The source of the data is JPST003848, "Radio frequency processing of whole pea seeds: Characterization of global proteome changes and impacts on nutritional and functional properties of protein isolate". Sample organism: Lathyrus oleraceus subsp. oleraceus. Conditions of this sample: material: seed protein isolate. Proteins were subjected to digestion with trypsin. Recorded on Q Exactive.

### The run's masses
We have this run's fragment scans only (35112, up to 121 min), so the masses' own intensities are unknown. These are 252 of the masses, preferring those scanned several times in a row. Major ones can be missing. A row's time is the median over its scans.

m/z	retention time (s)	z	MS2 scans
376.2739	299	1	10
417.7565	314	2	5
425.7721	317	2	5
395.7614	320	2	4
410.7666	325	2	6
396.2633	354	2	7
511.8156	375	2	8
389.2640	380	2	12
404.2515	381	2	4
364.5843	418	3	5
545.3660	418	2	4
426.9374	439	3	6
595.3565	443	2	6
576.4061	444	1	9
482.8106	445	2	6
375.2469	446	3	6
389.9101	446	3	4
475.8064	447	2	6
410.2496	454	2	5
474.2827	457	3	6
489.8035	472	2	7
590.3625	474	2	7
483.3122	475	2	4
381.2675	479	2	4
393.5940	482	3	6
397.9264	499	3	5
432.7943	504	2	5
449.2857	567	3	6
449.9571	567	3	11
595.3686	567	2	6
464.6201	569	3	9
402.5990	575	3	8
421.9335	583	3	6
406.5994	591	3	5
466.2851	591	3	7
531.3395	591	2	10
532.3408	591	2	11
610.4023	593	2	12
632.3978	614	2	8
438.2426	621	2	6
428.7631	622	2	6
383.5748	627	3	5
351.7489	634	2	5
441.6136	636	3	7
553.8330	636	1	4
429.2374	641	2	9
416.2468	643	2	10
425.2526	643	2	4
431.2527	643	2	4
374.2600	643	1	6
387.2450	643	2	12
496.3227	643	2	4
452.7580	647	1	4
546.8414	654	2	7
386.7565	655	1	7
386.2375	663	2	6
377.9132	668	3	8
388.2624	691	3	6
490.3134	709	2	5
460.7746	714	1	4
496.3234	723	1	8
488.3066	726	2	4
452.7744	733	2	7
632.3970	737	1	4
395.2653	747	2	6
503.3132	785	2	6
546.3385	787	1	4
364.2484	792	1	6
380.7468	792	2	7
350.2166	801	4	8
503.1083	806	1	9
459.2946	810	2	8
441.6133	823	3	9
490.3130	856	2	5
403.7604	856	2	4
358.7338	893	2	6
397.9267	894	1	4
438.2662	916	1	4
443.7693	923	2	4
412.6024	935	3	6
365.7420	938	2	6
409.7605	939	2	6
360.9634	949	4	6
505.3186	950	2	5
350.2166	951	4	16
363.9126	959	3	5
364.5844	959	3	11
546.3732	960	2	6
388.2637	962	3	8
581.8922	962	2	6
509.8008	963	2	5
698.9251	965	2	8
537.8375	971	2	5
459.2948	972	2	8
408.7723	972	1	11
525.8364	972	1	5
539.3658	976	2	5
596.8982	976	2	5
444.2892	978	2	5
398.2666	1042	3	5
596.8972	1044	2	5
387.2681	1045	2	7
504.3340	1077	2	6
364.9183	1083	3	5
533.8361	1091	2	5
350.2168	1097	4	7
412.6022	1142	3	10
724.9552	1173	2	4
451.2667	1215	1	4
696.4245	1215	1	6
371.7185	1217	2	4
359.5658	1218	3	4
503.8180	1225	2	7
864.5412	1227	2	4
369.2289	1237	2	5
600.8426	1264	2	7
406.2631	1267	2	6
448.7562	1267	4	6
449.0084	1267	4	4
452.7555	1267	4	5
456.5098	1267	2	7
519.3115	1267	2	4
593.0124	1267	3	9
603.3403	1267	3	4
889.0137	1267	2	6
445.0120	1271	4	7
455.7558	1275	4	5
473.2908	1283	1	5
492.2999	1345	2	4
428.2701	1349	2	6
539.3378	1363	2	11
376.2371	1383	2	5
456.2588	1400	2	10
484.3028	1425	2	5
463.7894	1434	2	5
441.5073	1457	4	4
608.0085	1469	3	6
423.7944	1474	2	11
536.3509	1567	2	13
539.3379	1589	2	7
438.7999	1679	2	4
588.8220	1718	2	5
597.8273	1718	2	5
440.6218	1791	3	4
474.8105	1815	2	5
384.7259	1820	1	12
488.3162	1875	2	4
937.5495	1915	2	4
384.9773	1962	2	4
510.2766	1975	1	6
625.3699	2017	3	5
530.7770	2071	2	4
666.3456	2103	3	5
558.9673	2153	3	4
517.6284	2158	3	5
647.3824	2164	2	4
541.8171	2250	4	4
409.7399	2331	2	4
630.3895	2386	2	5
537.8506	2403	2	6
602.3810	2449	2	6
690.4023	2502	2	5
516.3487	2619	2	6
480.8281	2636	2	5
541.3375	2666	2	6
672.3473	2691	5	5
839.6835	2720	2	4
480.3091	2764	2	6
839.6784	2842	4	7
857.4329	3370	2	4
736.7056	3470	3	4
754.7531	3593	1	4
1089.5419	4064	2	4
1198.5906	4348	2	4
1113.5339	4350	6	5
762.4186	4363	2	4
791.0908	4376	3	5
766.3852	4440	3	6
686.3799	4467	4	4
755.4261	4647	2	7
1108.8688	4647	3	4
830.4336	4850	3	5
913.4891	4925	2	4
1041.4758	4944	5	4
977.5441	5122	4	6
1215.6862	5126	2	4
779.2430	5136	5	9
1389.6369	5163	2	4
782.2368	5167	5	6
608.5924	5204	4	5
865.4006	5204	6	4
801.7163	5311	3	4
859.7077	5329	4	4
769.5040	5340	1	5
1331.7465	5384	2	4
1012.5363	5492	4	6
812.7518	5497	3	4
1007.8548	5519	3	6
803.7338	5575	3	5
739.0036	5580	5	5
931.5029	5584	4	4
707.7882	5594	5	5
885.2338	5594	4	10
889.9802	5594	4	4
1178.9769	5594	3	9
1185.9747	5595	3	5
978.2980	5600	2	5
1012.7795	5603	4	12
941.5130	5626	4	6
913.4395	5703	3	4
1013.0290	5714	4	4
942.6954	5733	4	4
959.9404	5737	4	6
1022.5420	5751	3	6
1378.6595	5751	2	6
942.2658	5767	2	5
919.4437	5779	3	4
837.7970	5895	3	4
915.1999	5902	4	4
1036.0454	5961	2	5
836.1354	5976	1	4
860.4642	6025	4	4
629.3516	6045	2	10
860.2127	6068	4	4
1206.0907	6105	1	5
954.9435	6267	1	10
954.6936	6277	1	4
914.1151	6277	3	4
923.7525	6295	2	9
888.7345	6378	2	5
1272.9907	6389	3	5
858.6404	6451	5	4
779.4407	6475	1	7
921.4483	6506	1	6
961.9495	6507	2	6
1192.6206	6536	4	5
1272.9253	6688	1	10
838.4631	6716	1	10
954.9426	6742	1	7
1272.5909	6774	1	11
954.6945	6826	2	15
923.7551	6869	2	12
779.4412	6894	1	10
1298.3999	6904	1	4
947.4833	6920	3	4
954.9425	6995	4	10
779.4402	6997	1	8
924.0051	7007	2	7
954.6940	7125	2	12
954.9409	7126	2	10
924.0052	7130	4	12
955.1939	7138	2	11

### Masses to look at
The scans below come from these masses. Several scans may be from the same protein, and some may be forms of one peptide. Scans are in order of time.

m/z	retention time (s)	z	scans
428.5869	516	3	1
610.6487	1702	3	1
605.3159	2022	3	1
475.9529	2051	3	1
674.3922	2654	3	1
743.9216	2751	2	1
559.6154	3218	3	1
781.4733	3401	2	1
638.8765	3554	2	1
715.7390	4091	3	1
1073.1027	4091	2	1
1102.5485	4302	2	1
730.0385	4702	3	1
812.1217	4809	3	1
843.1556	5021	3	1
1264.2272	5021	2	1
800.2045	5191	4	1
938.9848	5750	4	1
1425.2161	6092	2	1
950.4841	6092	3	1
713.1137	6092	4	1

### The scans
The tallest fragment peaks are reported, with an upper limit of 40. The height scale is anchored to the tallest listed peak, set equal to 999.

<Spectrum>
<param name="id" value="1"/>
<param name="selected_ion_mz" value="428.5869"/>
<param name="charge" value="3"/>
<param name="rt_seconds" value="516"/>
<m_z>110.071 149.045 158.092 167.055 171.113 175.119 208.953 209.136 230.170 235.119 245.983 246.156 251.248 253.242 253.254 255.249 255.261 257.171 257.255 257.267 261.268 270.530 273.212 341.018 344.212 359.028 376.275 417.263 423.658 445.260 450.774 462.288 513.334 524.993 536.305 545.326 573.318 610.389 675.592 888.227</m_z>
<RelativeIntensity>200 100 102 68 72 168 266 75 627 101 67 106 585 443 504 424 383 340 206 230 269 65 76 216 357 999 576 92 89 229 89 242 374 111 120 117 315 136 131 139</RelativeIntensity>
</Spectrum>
Likeliest peptide: (+229.16)-NTQTPHK(+229.16), high
From: Cytochrome P450 82A1 (CYP82A1, Q43068)
Identified fragments:
- imm(H), 110.071
- cleaved tag, 230.170
- y2++, 257.171
- b1, 344.212
- y1, 376.275
- a2, 417.263
- b2, 445.260
- y2, 513.334
- a3, 545.326
- b3, 573.318
- y3, 610.389

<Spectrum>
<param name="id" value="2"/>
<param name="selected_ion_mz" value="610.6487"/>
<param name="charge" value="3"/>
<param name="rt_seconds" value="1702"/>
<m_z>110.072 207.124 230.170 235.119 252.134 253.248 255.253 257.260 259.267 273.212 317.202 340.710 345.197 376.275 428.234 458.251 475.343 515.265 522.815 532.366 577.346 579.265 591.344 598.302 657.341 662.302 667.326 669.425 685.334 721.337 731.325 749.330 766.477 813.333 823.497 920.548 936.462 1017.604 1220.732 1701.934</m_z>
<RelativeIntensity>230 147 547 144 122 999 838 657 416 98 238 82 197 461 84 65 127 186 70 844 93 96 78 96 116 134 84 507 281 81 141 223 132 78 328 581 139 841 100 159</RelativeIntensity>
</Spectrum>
Likeliest peptide: (+229.16)-DM(+15.99)SM(+15.99)SPPGPHGVK(+229.16), high
From: Aconitate hydratase (KIW84_024425, A0A9D4YK54)
Identified fragments:
- imm(H), 110.072
- int PH-CO, 207.124
- cleaved tag, 230.170
- int PH, 235.119
- int PPG, 252.134
- a1, 317.202
- b1, 345.197
- y1, 376.275
- b2-CH4SO, 428.234
- y2, 475.343
- b3-CH4SO, 515.265
- y3, 532.366
- b3, 579.265
- b4-CH4SO, 662.302
- y4, 669.425
- b5-CH4SO, 749.330
- y5, 766.477
- b5, 813.333
- y6, 823.497
- y7, 920.548
- y8, 1017.604

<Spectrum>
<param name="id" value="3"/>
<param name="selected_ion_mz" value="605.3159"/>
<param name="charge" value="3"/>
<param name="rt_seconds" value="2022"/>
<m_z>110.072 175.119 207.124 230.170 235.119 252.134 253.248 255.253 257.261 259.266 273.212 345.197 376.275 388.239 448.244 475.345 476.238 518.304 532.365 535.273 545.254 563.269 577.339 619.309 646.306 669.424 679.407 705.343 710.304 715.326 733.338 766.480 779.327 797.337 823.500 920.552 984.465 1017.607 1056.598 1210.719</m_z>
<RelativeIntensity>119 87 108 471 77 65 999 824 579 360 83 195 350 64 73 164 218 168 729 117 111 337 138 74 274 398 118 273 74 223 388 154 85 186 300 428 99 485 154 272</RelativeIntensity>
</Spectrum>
Relative to scan 2, the neutral mass is about 16.00 Da lighter. The peaks in common include scan 2's y1, y2, y3, y4, y5, y6, y7 and y8. Moved by the same mass: that scan's b3 to 563.269, b5 to 797.337.
Likeliest peptide: (+229.16)-DMSM(+15.99)SPPGPHGVK(+229.16), high
From: Aconitate hydratase (KIW84_024425, A0A9D4YK54)
Identified fragments:
- imm(H), 110.072
- int PH-CO, 207.124
- cleaved tag, 230.170
- int PH, 235.119
- int PPG, 252.134
- b1, 345.197
- y1, 376.275
- a2, 448.244
- y2, 475.345
- b2, 476.238
- y3, 532.365
- a3, 535.273
- b3-H2O, 545.254
- b3, 563.269
- b4-CH4SO, 646.306
- y4, 669.424
- b4, 710.304
- b5-CH4SO, 733.338
- y5, 766.480
- b5-H2O, 779.327
- b5, 797.337
- y6, 823.500
- y7, 920.552
- b8-CH4SO, 984.465
- y8, 1017.607

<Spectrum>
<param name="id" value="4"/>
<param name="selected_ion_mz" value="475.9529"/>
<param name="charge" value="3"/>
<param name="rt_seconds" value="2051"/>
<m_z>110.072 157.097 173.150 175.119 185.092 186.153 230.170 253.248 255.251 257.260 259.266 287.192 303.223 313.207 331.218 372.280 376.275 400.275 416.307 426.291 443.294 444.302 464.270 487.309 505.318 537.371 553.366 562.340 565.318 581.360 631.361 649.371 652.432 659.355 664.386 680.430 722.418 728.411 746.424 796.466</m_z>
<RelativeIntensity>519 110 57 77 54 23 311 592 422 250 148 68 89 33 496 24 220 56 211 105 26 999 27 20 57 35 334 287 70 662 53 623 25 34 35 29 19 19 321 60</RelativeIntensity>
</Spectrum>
Likeliest peptide: (+229.16)-TIHVPSGEK(+229.16), high
From: Aconitate hydratase (KIW84_024425, A0A9D4YK54)
Identified fragments:
- imm(H), 110.072
- int PS-CO, 157.097
- int PS, 185.092
- cleaved tag, 230.170
- a1, 303.223
- b1, 331.218
- y1, 376.275
- a2, 416.307
- b2-H2O, 426.291
- b2, 444.302
- y2-H2O, 487.309
- y2, 505.318
- a3, 553.366
- y3, 562.340
- b3, 581.360
- y4-H2O, 631.361
- y4, 649.371
- a4, 652.432
- b4, 680.430
- y5-H2O, 728.411
- y5, 746.424

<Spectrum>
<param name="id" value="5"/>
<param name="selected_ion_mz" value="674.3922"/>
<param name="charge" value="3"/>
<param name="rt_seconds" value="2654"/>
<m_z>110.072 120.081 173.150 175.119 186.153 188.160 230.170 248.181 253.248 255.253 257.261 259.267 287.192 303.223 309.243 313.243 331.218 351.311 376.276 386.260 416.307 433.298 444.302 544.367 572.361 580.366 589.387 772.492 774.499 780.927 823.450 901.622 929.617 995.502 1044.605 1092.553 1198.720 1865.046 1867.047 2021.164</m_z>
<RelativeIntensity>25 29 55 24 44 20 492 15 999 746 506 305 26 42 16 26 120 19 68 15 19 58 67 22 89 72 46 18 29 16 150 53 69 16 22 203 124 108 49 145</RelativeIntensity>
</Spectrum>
Likeliest peptide: (+229.16)-TLQK(+229.16)PGDGGEFGK(+229.16), high
From: Aconitate hydratase (KIW84_024425, A0A9D4YK54)
Identified fragments:
- imm(F), 120.081
- cleaved tag, 230.170
- a1, 303.223
- b1, 331.218
- y1, 376.276
- a2, 416.307
- y2, 433.298
- b2, 444.302
- a3, 544.367
- b3, 572.361
- y3, 580.366
- y11-NH3++, 780.927
- y6, 823.450
- a4, 901.622
- b4, 929.617
- y8, 995.502
- y9, 1092.553
- b7, 1198.720
- precursor, 2021.164

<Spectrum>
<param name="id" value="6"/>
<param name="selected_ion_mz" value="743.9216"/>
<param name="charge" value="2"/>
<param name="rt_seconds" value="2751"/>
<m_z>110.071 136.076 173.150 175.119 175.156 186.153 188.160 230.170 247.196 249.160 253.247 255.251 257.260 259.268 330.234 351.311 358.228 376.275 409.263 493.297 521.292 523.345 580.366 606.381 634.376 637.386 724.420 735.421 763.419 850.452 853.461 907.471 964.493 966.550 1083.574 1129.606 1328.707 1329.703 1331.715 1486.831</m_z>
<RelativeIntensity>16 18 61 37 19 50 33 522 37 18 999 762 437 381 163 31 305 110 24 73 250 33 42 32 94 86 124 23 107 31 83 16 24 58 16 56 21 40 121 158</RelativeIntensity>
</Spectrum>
Likeliest peptide: (+229.16)-QYIESGGFK(+229.16), high
From: soluble epoxide hydrolase (KIW84_030577, A0A9D4XN92)
Identified fragments:
- imm(Y), 136.076
- cleaved tag, 230.170
- a1, 330.234
- b1, 358.228
- y1, 376.275
- a2, 493.297
- b2, 521.292
- y2, 523.345
- y3, 580.366
- a3, 606.381
- b3, 634.376
- y4, 637.386
- y5, 724.420
- a4, 735.421
- b4, 763.419
- b5, 850.452
- y6, 853.461
- b6, 907.471
- b7, 964.493
- y7, 966.550
- y8, 1129.606
- precursor, 1486.831

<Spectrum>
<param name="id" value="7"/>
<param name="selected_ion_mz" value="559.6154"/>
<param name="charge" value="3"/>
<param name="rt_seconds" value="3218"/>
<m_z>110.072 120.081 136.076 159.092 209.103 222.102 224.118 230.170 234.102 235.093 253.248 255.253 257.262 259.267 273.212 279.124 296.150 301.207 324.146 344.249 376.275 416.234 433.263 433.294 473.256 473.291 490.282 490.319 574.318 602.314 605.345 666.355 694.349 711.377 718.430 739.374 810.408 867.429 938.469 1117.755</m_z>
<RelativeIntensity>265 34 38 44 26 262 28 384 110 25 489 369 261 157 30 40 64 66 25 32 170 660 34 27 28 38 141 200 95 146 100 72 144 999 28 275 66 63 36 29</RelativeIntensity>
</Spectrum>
Likeliest peptide: [+229.1629]-ADWHAC[+45.9877]LDNK[+229.1629], fairly high
From: Aconitate hydratase (KIW84_024425, A0A9D4YK54)
Identified fragments:
- imm(H), 110.072
- imm(W), 159.092
- cleaved tag, 230.170
- a1, 273.212
- b1, 301.207
- y1, 376.275
- b2, 416.234
- y2-NH3, 473.291
- y2, 490.319
- a3, 574.318
- b3, 602.314
- y3, 605.345
- a4, 711.377
- y4, 718.430
- b4, 739.374
- b5, 810.408
- y5, 867.429
- y6, 938.469

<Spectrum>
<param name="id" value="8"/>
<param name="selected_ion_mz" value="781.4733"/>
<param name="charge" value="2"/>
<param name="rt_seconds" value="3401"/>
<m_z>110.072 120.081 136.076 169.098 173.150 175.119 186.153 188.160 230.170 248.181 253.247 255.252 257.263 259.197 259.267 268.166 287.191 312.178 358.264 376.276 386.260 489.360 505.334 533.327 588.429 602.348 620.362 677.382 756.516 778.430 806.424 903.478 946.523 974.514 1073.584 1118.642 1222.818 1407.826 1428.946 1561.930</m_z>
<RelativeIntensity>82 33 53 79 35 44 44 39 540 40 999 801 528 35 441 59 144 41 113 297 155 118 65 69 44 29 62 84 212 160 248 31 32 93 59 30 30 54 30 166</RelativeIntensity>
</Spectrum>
Likeliest peptide: (+229.16)-GVFSGEPAVIK(+229.16), high
From: Translocon-associated protein subunit beta (KIW84_033159, A0A9D4XV76)
Identified fragments:
- imm(F), 120.081
- cleaved tag, 230.170
- a1, 259.197
- int PAV, 268.166
- b1, 287.191
- a2, 358.264
- y1, 376.276
- b2, 386.260
- y2, 489.360
- a3, 505.334
- b3, 533.327
- y3, 588.429
- b4-H2O, 602.348
- b4, 620.362
- b5, 677.382
- y5, 756.516
- a6, 778.430
- b6, 806.424
- b7, 903.478
- a8, 946.523
- b8, 974.514
- b9, 1073.584
- precursor, 1561.930

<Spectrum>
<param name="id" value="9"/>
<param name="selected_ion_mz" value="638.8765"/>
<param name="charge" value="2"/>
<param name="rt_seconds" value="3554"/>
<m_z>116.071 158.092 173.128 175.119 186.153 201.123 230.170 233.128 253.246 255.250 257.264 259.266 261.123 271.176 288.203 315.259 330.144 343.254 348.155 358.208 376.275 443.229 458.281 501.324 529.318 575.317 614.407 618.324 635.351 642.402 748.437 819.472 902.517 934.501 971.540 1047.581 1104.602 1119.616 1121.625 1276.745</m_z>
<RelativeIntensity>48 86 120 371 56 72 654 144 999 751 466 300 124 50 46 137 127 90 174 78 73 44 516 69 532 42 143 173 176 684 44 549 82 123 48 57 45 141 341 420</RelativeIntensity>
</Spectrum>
Likeliest peptide: (+229.16)-IDALPYSIR, high
From: Aconitate hydratase (KIW84_024425, A0A9D4YK54)
Identified fragments:
- y1-NH3, 158.092
- int SI-CO, 173.128
- y1, 175.119
- int SI, 201.123
- cleaved tag, 230.170
- int PY-CO, 233.128
- int PY, 261.123
- y2-NH3, 271.176
- y2, 288.203
- a1, 315.259
- int PYS-H2O, 330.144
- b1, 343.254
- int PYS, 348.155
- y3-NH3, 358.208
- b2, 458.281
- a3, 501.324
- b3, 529.318
- a4, 614.407
- y5-NH3, 618.324
- y5, 635.351
- b4, 642.402
- y6, 748.437
- y7, 819.472
- b6, 902.517
- y8, 934.501
- b7-H2O, 971.540
- precursor, 1276.745

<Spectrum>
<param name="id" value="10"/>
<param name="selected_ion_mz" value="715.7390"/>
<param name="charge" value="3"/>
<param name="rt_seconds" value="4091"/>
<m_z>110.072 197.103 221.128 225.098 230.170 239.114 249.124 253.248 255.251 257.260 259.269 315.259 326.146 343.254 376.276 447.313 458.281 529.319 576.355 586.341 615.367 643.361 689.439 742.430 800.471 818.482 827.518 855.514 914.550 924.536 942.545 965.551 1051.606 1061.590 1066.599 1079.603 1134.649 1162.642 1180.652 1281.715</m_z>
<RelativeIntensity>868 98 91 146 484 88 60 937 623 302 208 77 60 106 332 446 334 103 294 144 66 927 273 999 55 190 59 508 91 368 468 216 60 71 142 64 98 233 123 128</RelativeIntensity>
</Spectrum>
Likeliest peptide: (+229.16)-LDAGGVLSHTFELEAK(+229.16), high
From: Translocon-associated protein subunit beta (KIW84_033159, A0A9D4XV76)
Identified fragments:
- imm(H), 110.072
- int SH-CO, 197.103
- int TF-CO, 221.128
- int SH, 225.098
- cleaved tag, 230.170
- int HT, 239.114
- int TF, 249.124
- a1, 315.259
- int SHT, 326.146
- b1, 343.254
- y1, 376.276
- y2, 447.313
- b2, 458.281
- b3, 529.319
- y3, 576.355
- b4, 586.341
- a5, 615.367
- b5, 643.361
- y4, 689.439
- b6, 742.430
- y5-H2O, 800.471
- y5, 818.482
- a7, 827.518
- b7, 855.514
- a8, 914.550
- b8-H2O, 924.536
- b8, 942.545
- y6, 965.551
- a9, 1051.606
- b9-H2O, 1061.590
- y7, 1066.599
- b9, 1079.603
- b10-H2O, 1162.642
- b10, 1180.652

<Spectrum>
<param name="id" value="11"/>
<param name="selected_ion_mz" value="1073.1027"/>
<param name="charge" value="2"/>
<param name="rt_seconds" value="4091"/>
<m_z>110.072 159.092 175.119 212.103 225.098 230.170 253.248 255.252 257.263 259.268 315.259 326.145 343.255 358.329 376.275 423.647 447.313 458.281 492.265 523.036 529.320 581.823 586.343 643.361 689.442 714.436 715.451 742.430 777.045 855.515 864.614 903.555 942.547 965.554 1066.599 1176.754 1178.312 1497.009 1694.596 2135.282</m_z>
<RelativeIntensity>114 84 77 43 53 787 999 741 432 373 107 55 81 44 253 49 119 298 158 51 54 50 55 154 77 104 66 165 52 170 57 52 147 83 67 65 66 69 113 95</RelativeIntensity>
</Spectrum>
The same neutral mass as scan 10, in a different charge state and at about the same time. Recurring here: scan 10's b6, b7, b8, y1, y2, y4, y6 and y7.
Likeliest peptide: (+229.16)-LDAGGVLSHTFELEAK(+229.16), high
From: Translocon-associated protein subunit beta (KIW84_033159, A0A9D4XV76)
Identified fragments:
- imm(H), 110.072
- cleaved tag, 230.170
- a1, 315.259
- int SHT, 326.145
- b1, 343.255
- y1, 376.275
- y2, 447.313
- b2, 458.281
- b3, 529.320
- b10-H2O++, 581.823
- b4, 586.343
- b5, 643.361
- y4, 689.442
- a6, 714.436
- b6, 742.430
- b7, 855.515
- b8, 942.547
- y6, 965.554
- y7, 1066.599

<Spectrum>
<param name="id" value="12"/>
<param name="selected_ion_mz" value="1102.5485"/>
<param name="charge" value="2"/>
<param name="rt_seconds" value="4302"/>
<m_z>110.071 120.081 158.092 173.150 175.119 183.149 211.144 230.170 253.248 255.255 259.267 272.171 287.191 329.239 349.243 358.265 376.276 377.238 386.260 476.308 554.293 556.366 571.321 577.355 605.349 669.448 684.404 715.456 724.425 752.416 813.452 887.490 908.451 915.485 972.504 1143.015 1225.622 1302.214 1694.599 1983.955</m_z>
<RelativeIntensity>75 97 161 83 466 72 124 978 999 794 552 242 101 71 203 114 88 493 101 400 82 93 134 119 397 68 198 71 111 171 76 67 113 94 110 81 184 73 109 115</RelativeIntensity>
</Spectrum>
Likeliest peptide: (+229.16)-FVEFYGQGM(+15.99)SELPLADR, high
From: Aconitate hydratase (KIW84_024425, A0A9D4YK54)
Identified fragments:
- imm(F), 120.081
- y1-NH3, 158.092
- y1, 175.119
- cleaved tag, 230.170
- a1, 349.243
- b1, 377.238
- b2, 476.308
- y5-NH3, 554.293
- y5, 571.321
- a3, 577.355
- b3, 605.349
- y6, 684.404
- a4, 724.425
- b4, 752.416
- y7, 813.452
- a5, 887.490
- b5, 915.485
- b6, 972.504
- y12-CH4SO, 1225.622

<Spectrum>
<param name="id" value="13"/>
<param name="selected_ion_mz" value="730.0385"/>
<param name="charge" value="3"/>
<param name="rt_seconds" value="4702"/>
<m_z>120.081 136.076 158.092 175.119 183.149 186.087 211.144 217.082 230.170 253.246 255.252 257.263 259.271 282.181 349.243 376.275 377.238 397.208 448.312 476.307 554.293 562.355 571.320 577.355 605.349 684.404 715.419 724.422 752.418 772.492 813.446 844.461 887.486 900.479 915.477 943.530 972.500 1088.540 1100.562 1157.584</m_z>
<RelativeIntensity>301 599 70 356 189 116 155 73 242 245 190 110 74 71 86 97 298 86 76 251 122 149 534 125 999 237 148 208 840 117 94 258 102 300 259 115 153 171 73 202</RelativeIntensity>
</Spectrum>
Against scan 12, the neutral mass is about 15.99 Da lighter. The peaks in common include scan 12's b3, b4, b5, b6, y1, y5, y6 and y7.
Likeliest peptide: (+229.16)-FVEFYGQGMSELPLADR, high
From: Aconitate hydratase (KIW84_024425, A0A9D4YK54)
Identified fragments:
- imm(F), 120.081
- imm(Y), 136.076
- y1-NH3, 158.092
- y1, 175.119
- int LP-CO, 183.149
- int GQ, 186.087
- int LP, 211.144
- int SE, 217.082
- cleaved tag, 230.170
- int PLA, 282.181
- a1, 349.243
- b1, 377.238
- int PLAD, 397.208
- a2, 448.312
- b2, 476.307
- y5-NH3, 554.293
- y5, 571.320
- a3, 577.355
- b3, 605.349
- y6, 684.404
- a4, 724.422
- b4, 752.418
- y7, 813.446
- a5, 887.486
- y8, 900.479
- b5, 915.477
- b6, 972.500
- y10, 1088.540
- b7, 1100.562
- b8, 1157.584

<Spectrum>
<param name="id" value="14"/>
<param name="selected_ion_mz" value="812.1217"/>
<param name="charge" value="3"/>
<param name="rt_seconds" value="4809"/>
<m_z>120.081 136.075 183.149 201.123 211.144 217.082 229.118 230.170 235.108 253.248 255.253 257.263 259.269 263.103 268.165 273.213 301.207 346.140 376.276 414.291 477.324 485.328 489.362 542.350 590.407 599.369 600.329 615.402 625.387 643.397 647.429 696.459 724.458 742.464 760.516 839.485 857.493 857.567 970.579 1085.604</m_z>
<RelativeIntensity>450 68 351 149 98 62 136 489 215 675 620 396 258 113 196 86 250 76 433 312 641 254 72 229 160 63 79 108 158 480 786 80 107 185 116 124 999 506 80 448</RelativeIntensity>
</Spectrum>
Likeliest peptide: (+229.16)-ALAGTVDIDFDTEPIGITK(+229.16), high
From: Aconitate hydratase (KIW84_024425, A0A9D4YK54)
Identified fragments:
- imm(F), 120.081
- int PI-CO, 183.149
- int TV, 201.123
- int PI, 211.144
- int DT, 217.082
- int DI, 229.118
- cleaved tag, 230.170
- int DF-CO, 235.108
- int DF, 263.103
- int PIG, 268.165
- a1, 273.213
- b1, 301.207
- y1, 376.276
- b2, 414.291
- y2, 477.324
- b3, 485.328
- b4, 542.350
- y3, 590.407
- a5, 615.402
- b5-H2O, 625.387
- b5, 643.397
- y4, 647.429
- b6-H2O, 724.458
- b6, 742.464
- y5, 760.516
- b7-H2O, 839.485
- b7, 857.493
- y6, 857.567
- b8, 970.579
- b9, 1085.604

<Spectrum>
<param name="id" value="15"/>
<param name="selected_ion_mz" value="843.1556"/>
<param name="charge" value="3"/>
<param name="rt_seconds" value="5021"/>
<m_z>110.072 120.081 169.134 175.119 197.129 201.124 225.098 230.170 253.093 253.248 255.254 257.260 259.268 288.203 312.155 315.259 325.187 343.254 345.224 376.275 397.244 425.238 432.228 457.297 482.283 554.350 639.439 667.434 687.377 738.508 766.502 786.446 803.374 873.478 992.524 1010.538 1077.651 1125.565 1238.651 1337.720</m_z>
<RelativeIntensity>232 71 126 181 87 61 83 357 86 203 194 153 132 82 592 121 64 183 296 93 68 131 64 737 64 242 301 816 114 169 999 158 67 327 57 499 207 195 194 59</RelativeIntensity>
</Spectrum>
Likeliest peptide: (+229.16)-INPLVPVDLVIDHSVQVDVAR, high
From: Aconitate hydratase (KIW84_024425, A0A9D4YK54)
Identified fragments:
- imm(H), 110.072
- int VP-CO, 169.134
- y1, 175.119
- int VP, 197.129
- int HS, 225.098
- cleaved tag, 230.170
- int DH, 253.093
- int PVD, 312.155
- a1, 315.259
- int NPL, 325.187
- b1, 343.254
- y3, 345.224
- int PVDL, 425.238
- b2, 457.297
- b3, 554.350
- a4, 639.439
- b4, 667.434
- y6, 687.377
- a5, 738.508
- b5, 766.502
- y7, 786.446
- y8, 873.478
- y9-H2O, 992.524
- y9, 1010.538
- b8, 1077.651
- y10, 1125.565
- y11, 1238.651
- y12, 1337.720

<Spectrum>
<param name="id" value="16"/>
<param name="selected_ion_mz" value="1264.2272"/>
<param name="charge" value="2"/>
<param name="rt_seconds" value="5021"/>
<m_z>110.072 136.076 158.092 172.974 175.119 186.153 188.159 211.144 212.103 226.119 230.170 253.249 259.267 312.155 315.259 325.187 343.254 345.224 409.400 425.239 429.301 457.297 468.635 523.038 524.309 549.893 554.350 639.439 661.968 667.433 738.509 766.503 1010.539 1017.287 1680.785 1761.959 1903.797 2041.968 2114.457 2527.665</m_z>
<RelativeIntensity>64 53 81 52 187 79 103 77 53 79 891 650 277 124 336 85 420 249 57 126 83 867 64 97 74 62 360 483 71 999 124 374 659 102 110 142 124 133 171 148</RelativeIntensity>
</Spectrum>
The same neutral mass as scan 15, in a different charge state and at about the same time. Shared peaks include scan 15's b1, b2, b3, b4, b5, y1, y3 and y9.
Likeliest peptide: (+229.16)-INPLVPVDLVIDHSVQVDVAR, fairly high
From: Aconitate hydratase (KIW84_024425, A0A9D4YK54)
Identified fragments:
- imm(H), 110.072
- y1-NH3, 158.092
- y1, 175.119
- int PL, 211.144
- int NP, 212.103
- cleaved tag, 230.170
- int PVD, 312.155
- a1, 315.259
- int NPL, 325.187
- b1, 343.254
- y3, 345.224
- int PVDL, 425.239
- a2, 429.301
- b2, 457.297
- int PVDLV, 524.309
- b3, 554.350
- a4, 639.439
- b4, 667.433
- a5, 738.509
- b5, 766.503
- y9, 1010.539
- y16, 1761.959

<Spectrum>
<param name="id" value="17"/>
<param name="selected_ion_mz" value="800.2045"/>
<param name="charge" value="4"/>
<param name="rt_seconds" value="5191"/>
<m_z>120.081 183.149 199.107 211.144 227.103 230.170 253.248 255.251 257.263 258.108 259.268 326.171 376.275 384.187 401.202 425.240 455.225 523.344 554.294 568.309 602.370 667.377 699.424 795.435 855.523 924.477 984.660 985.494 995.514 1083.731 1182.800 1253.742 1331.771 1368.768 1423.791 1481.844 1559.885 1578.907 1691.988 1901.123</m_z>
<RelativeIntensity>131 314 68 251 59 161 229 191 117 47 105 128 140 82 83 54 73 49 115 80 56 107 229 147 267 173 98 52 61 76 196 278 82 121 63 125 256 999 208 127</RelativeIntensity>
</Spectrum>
Likeliest peptide: VPTNAALQEALSTPILPLDVLADRPPEK(+229.16), high
From: Translocon-associated protein subunit beta (KIW84_033159, A0A9D4XV76)
Identified fragments:
- int PI-CO, 183.149
- int PT, 199.107
- int PI, 211.144
- int PE, 227.103
- cleaved tag, 230.170
- int QE, 258.108
- int PLD, 326.171
- y1, 376.275
- int PTNA, 384.187
- int EALS, 401.202
- int PLDV, 425.240
- int PTNAA, 455.225
- b6, 554.294
- int PTNAAL, 568.309
- y3, 602.370
- b7, 667.377
- y4, 699.424
- b8, 795.435
- y5, 855.523
- b9, 924.477
- b10, 995.514
- y9, 1253.742
- y10, 1368.768
- y11, 1481.844
- y12, 1578.907
- y13, 1691.988

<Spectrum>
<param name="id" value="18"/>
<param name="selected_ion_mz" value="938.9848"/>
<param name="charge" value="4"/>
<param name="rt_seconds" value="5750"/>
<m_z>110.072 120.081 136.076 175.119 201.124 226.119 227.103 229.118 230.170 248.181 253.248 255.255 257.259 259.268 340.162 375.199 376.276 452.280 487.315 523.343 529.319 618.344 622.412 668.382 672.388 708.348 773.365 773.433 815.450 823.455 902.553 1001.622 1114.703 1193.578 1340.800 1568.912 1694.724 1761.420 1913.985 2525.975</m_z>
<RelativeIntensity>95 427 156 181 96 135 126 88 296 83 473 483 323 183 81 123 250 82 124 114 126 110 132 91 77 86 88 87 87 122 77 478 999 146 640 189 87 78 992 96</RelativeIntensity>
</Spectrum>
Likeliest peptide: (+229.16)-K(+229.16)EWVLPEIDDDDIVSAFEGNSNLFWAER, fairly high
From: threonine synthase (KIW84_058014, A0A9D4X2Q2)
Identified fragments:
- imm(F), 120.081
- y1, 175.119
- int ID-CO, 201.124
- int PE, 227.103
- int ID, 229.118
- cleaved tag, 230.170
- y3, 375.199
- y5, 708.348
- b3, 902.553
- b4, 1001.622
- b5, 1114.703
- y10, 1193.578
- b7, 1340.800
- b9, 1568.912
- b12, 1913.985

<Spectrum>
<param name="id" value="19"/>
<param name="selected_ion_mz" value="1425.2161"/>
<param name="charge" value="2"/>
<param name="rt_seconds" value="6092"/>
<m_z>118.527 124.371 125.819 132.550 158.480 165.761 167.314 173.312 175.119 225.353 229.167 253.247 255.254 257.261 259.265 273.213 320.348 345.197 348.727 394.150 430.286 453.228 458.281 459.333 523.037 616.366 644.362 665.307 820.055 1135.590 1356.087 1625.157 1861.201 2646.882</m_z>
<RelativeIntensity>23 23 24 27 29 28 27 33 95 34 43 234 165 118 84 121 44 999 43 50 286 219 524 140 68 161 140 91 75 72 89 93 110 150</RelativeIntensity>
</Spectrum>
Likeliest peptide: (+229.16)-DIWPSSEEIADVVQSSVLPDMFR, fairly high
From: Aconitate hydratase (KIW84_024425, A0A9D4YK54)
Identified fragments:
- y1, 175.119
- b1, 345.197
- a2, 430.286
- y3, 453.228
- b2, 458.281
- a3, 616.366
- b3, 644.362
- y5, 665.307

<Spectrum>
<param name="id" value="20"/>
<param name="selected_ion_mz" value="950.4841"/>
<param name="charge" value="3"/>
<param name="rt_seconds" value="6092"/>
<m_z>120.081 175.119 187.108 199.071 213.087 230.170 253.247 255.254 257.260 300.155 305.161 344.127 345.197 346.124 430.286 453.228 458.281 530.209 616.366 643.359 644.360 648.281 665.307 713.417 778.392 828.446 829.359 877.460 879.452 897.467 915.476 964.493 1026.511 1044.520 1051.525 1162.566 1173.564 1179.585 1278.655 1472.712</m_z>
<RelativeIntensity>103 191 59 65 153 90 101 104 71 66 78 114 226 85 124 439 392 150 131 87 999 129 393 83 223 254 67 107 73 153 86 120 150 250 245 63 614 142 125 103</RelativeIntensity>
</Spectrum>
The same neutral mass as scan 19, at another charge and at about the same time. Shared peaks include scan 19's b1, b2, b3, y1, y3 and y5.
Likeliest peptide: (+229.16)-DIWPSSEEIADVVQSSVLPDMFR, high
From: Aconitate hydratase (KIW84_024425, A0A9D4YK54)
Identified fragments:
- imm(F), 120.081
- y1, 175.119
- int SV, 187.108
- int PD, 213.087
- cleaved tag, 230.170
- int IAD, 300.155
- y2-NH3, 305.161
- int PDM, 344.127
- b1, 345.197
- int SEE, 346.124
- a2, 430.286
- y3, 453.228
- b2, 458.281
- int PSSEE, 530.209
- a3, 616.366
- b3, 644.360
- y5-NH3, 648.281
- y5, 665.307
- y6, 778.392
- b5, 828.446
- y7, 877.460
- b6-H2O, 897.467
- b6, 915.476
- y8, 964.493
- b7-H2O, 1026.511
- b7, 1044.520
- y9, 1051.525
- y10-NH3, 1162.566
- b8, 1173.564
- y10, 1179.585
- y11, 1278.655
- b11, 1472.712

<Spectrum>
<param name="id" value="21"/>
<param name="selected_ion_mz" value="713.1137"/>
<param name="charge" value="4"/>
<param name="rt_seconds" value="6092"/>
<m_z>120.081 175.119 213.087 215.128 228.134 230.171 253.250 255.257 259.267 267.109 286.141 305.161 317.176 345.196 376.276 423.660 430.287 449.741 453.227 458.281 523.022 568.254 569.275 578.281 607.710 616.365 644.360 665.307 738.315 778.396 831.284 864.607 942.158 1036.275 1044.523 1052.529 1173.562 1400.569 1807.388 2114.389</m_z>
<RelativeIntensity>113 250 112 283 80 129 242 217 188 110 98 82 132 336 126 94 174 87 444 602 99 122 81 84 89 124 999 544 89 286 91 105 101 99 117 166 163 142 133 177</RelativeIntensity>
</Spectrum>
The same neutral mass as scan 20, in a different charge state and at about the same time. Shared peaks include that scan's b2, b3, b7, b8, y1, y3, y5 and y6.
Likeliest peptide: (+229.16)-DIWPSSEEIADVVQSSVLPDMFR, fairly high
From: Aconitate hydratase (KIW84_024425, A0A9D4YK54)
Identified fragments:
- imm(F), 120.081
- y1, 175.119
- int PD, 213.087
- int VQ, 228.134
- cleaved tag, 230.171
- int ADV, 286.141
- y2-NH3, 305.161
- b1, 345.196
- a2, 430.287
- y3, 453.227
- b2, 458.281
- y4, 568.254
- a3, 616.365
- b3, 644.360
- y5, 665.307
- y6, 778.396
- b7, 1044.523
- b8, 1173.562

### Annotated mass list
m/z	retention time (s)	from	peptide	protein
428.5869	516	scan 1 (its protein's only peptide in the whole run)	(+229.16)-NTQTPHK(+229.16)	CYP82A1 (rests on one peptide)
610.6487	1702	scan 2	(+229.16)-DM(+15.99)SM(+15.99)SPPGPHGVK(+229.16)	Aconitate hydratase (A0A9D4YK54)
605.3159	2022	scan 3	(+229.16)-DMSM(+15.99)SPPGPHGVK(+229.16)	Aconitate hydratase (A0A9D4YK54)
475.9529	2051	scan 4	(+229.16)-TIHVPSGEK(+229.16)	Aconitate hydratase (A0A9D4YK54)
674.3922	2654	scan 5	(+229.16)-TLQK(+229.16)PGDGGEFGK(+229.16)	Aconitate hydratase (A0A9D4YK54)
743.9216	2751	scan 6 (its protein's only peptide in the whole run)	(+229.16)-QYIESGGFK(+229.16)	soluble epoxide hydrolase (A0A9D4XN92) (rests on one peptide)
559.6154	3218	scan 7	[+229.1629]-ADWHAC[+45.9877]LDNK[+229.1629]	Aconitate hydratase (A0A9D4YK54)
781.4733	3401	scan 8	(+229.16)-GVFSGEPAVIK(+229.16)	Translocon-associated protein subunit beta (A0A9D4XV76)
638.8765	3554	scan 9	(+229.16)-IDALPYSIR	Aconitate hydratase (A0A9D4YK54)
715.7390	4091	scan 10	(+229.16)-LDAGGVLSHTFELEAK(+229.16)	Translocon-associated protein subunit beta (A0A9D4XV76)
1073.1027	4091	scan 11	(+229.16)-LDAGGVLSHTFELEAK(+229.16)	Translocon-associated protein subunit beta (A0A9D4XV76)
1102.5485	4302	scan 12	(+229.16)-FVEFYGQGM(+15.99)SELPLADR	Aconitate hydratase (A0A9D4YK54)
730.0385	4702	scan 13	(+229.16)-FVEFYGQGMSELPLADR	Aconitate hydratase (A0A9D4YK54)
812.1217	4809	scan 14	(+229.16)-ALAGTVDIDFDTEPIGITK(+229.16)	Aconitate hydratase (A0A9D4YK54)
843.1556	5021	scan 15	(+229.16)-INPLVPVDLVIDHSVQVDVAR	Aconitate hydratase (A0A9D4YK54)
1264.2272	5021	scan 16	(+229.16)-INPLVPVDLVIDHSVQVDVAR	Aconitate hydratase (A0A9D4YK54)
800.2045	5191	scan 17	VPTNAALQEALSTPILPLDVLADRPPEK(+229.16)	Translocon-associated protein subunit beta (A0A9D4XV76)
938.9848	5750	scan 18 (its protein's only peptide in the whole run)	(+229.16)-K(+229.16)EWVLPEIDDDDIVSAFEGNSNLFWAER	threonine synthase (A0A9D4X2Q2) (rests on one peptide)
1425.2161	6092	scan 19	(+229.16)-DIWPSSEEIADVVQSSVLPDMFR	Aconitate hydratase (A0A9D4YK54)
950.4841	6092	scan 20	(+229.16)-DIWPSSEEIADVVQSSVLPDMFR	Aconitate hydratase (A0A9D4YK54)
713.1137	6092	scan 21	(+229.16)-DIWPSSEEIADVVQSSVLPDMFR	Aconitate hydratase (A0A9D4YK54)

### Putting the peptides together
- Scans 2, 3, 4, 5, 7, 9, 12, 13, 14, 15, 16, 19, 20 and 21: 9 peptides of Aconitate hydratase (KIW84_024425, A0A9D4YK54). These scans cover residues 13-25, 37-45, 119-139, 282-298, 392-401, 566-584, 593-615, 656-668 and 747-755 of its 901 residues.
- Scans 8, 10, 11 and 17: 3 peptides of Translocon-associated protein subunit beta (KIW84_033159, A0A9D4XV76). These scans cover residues 107-122, 125-135 and 138-165 of its 209 residues.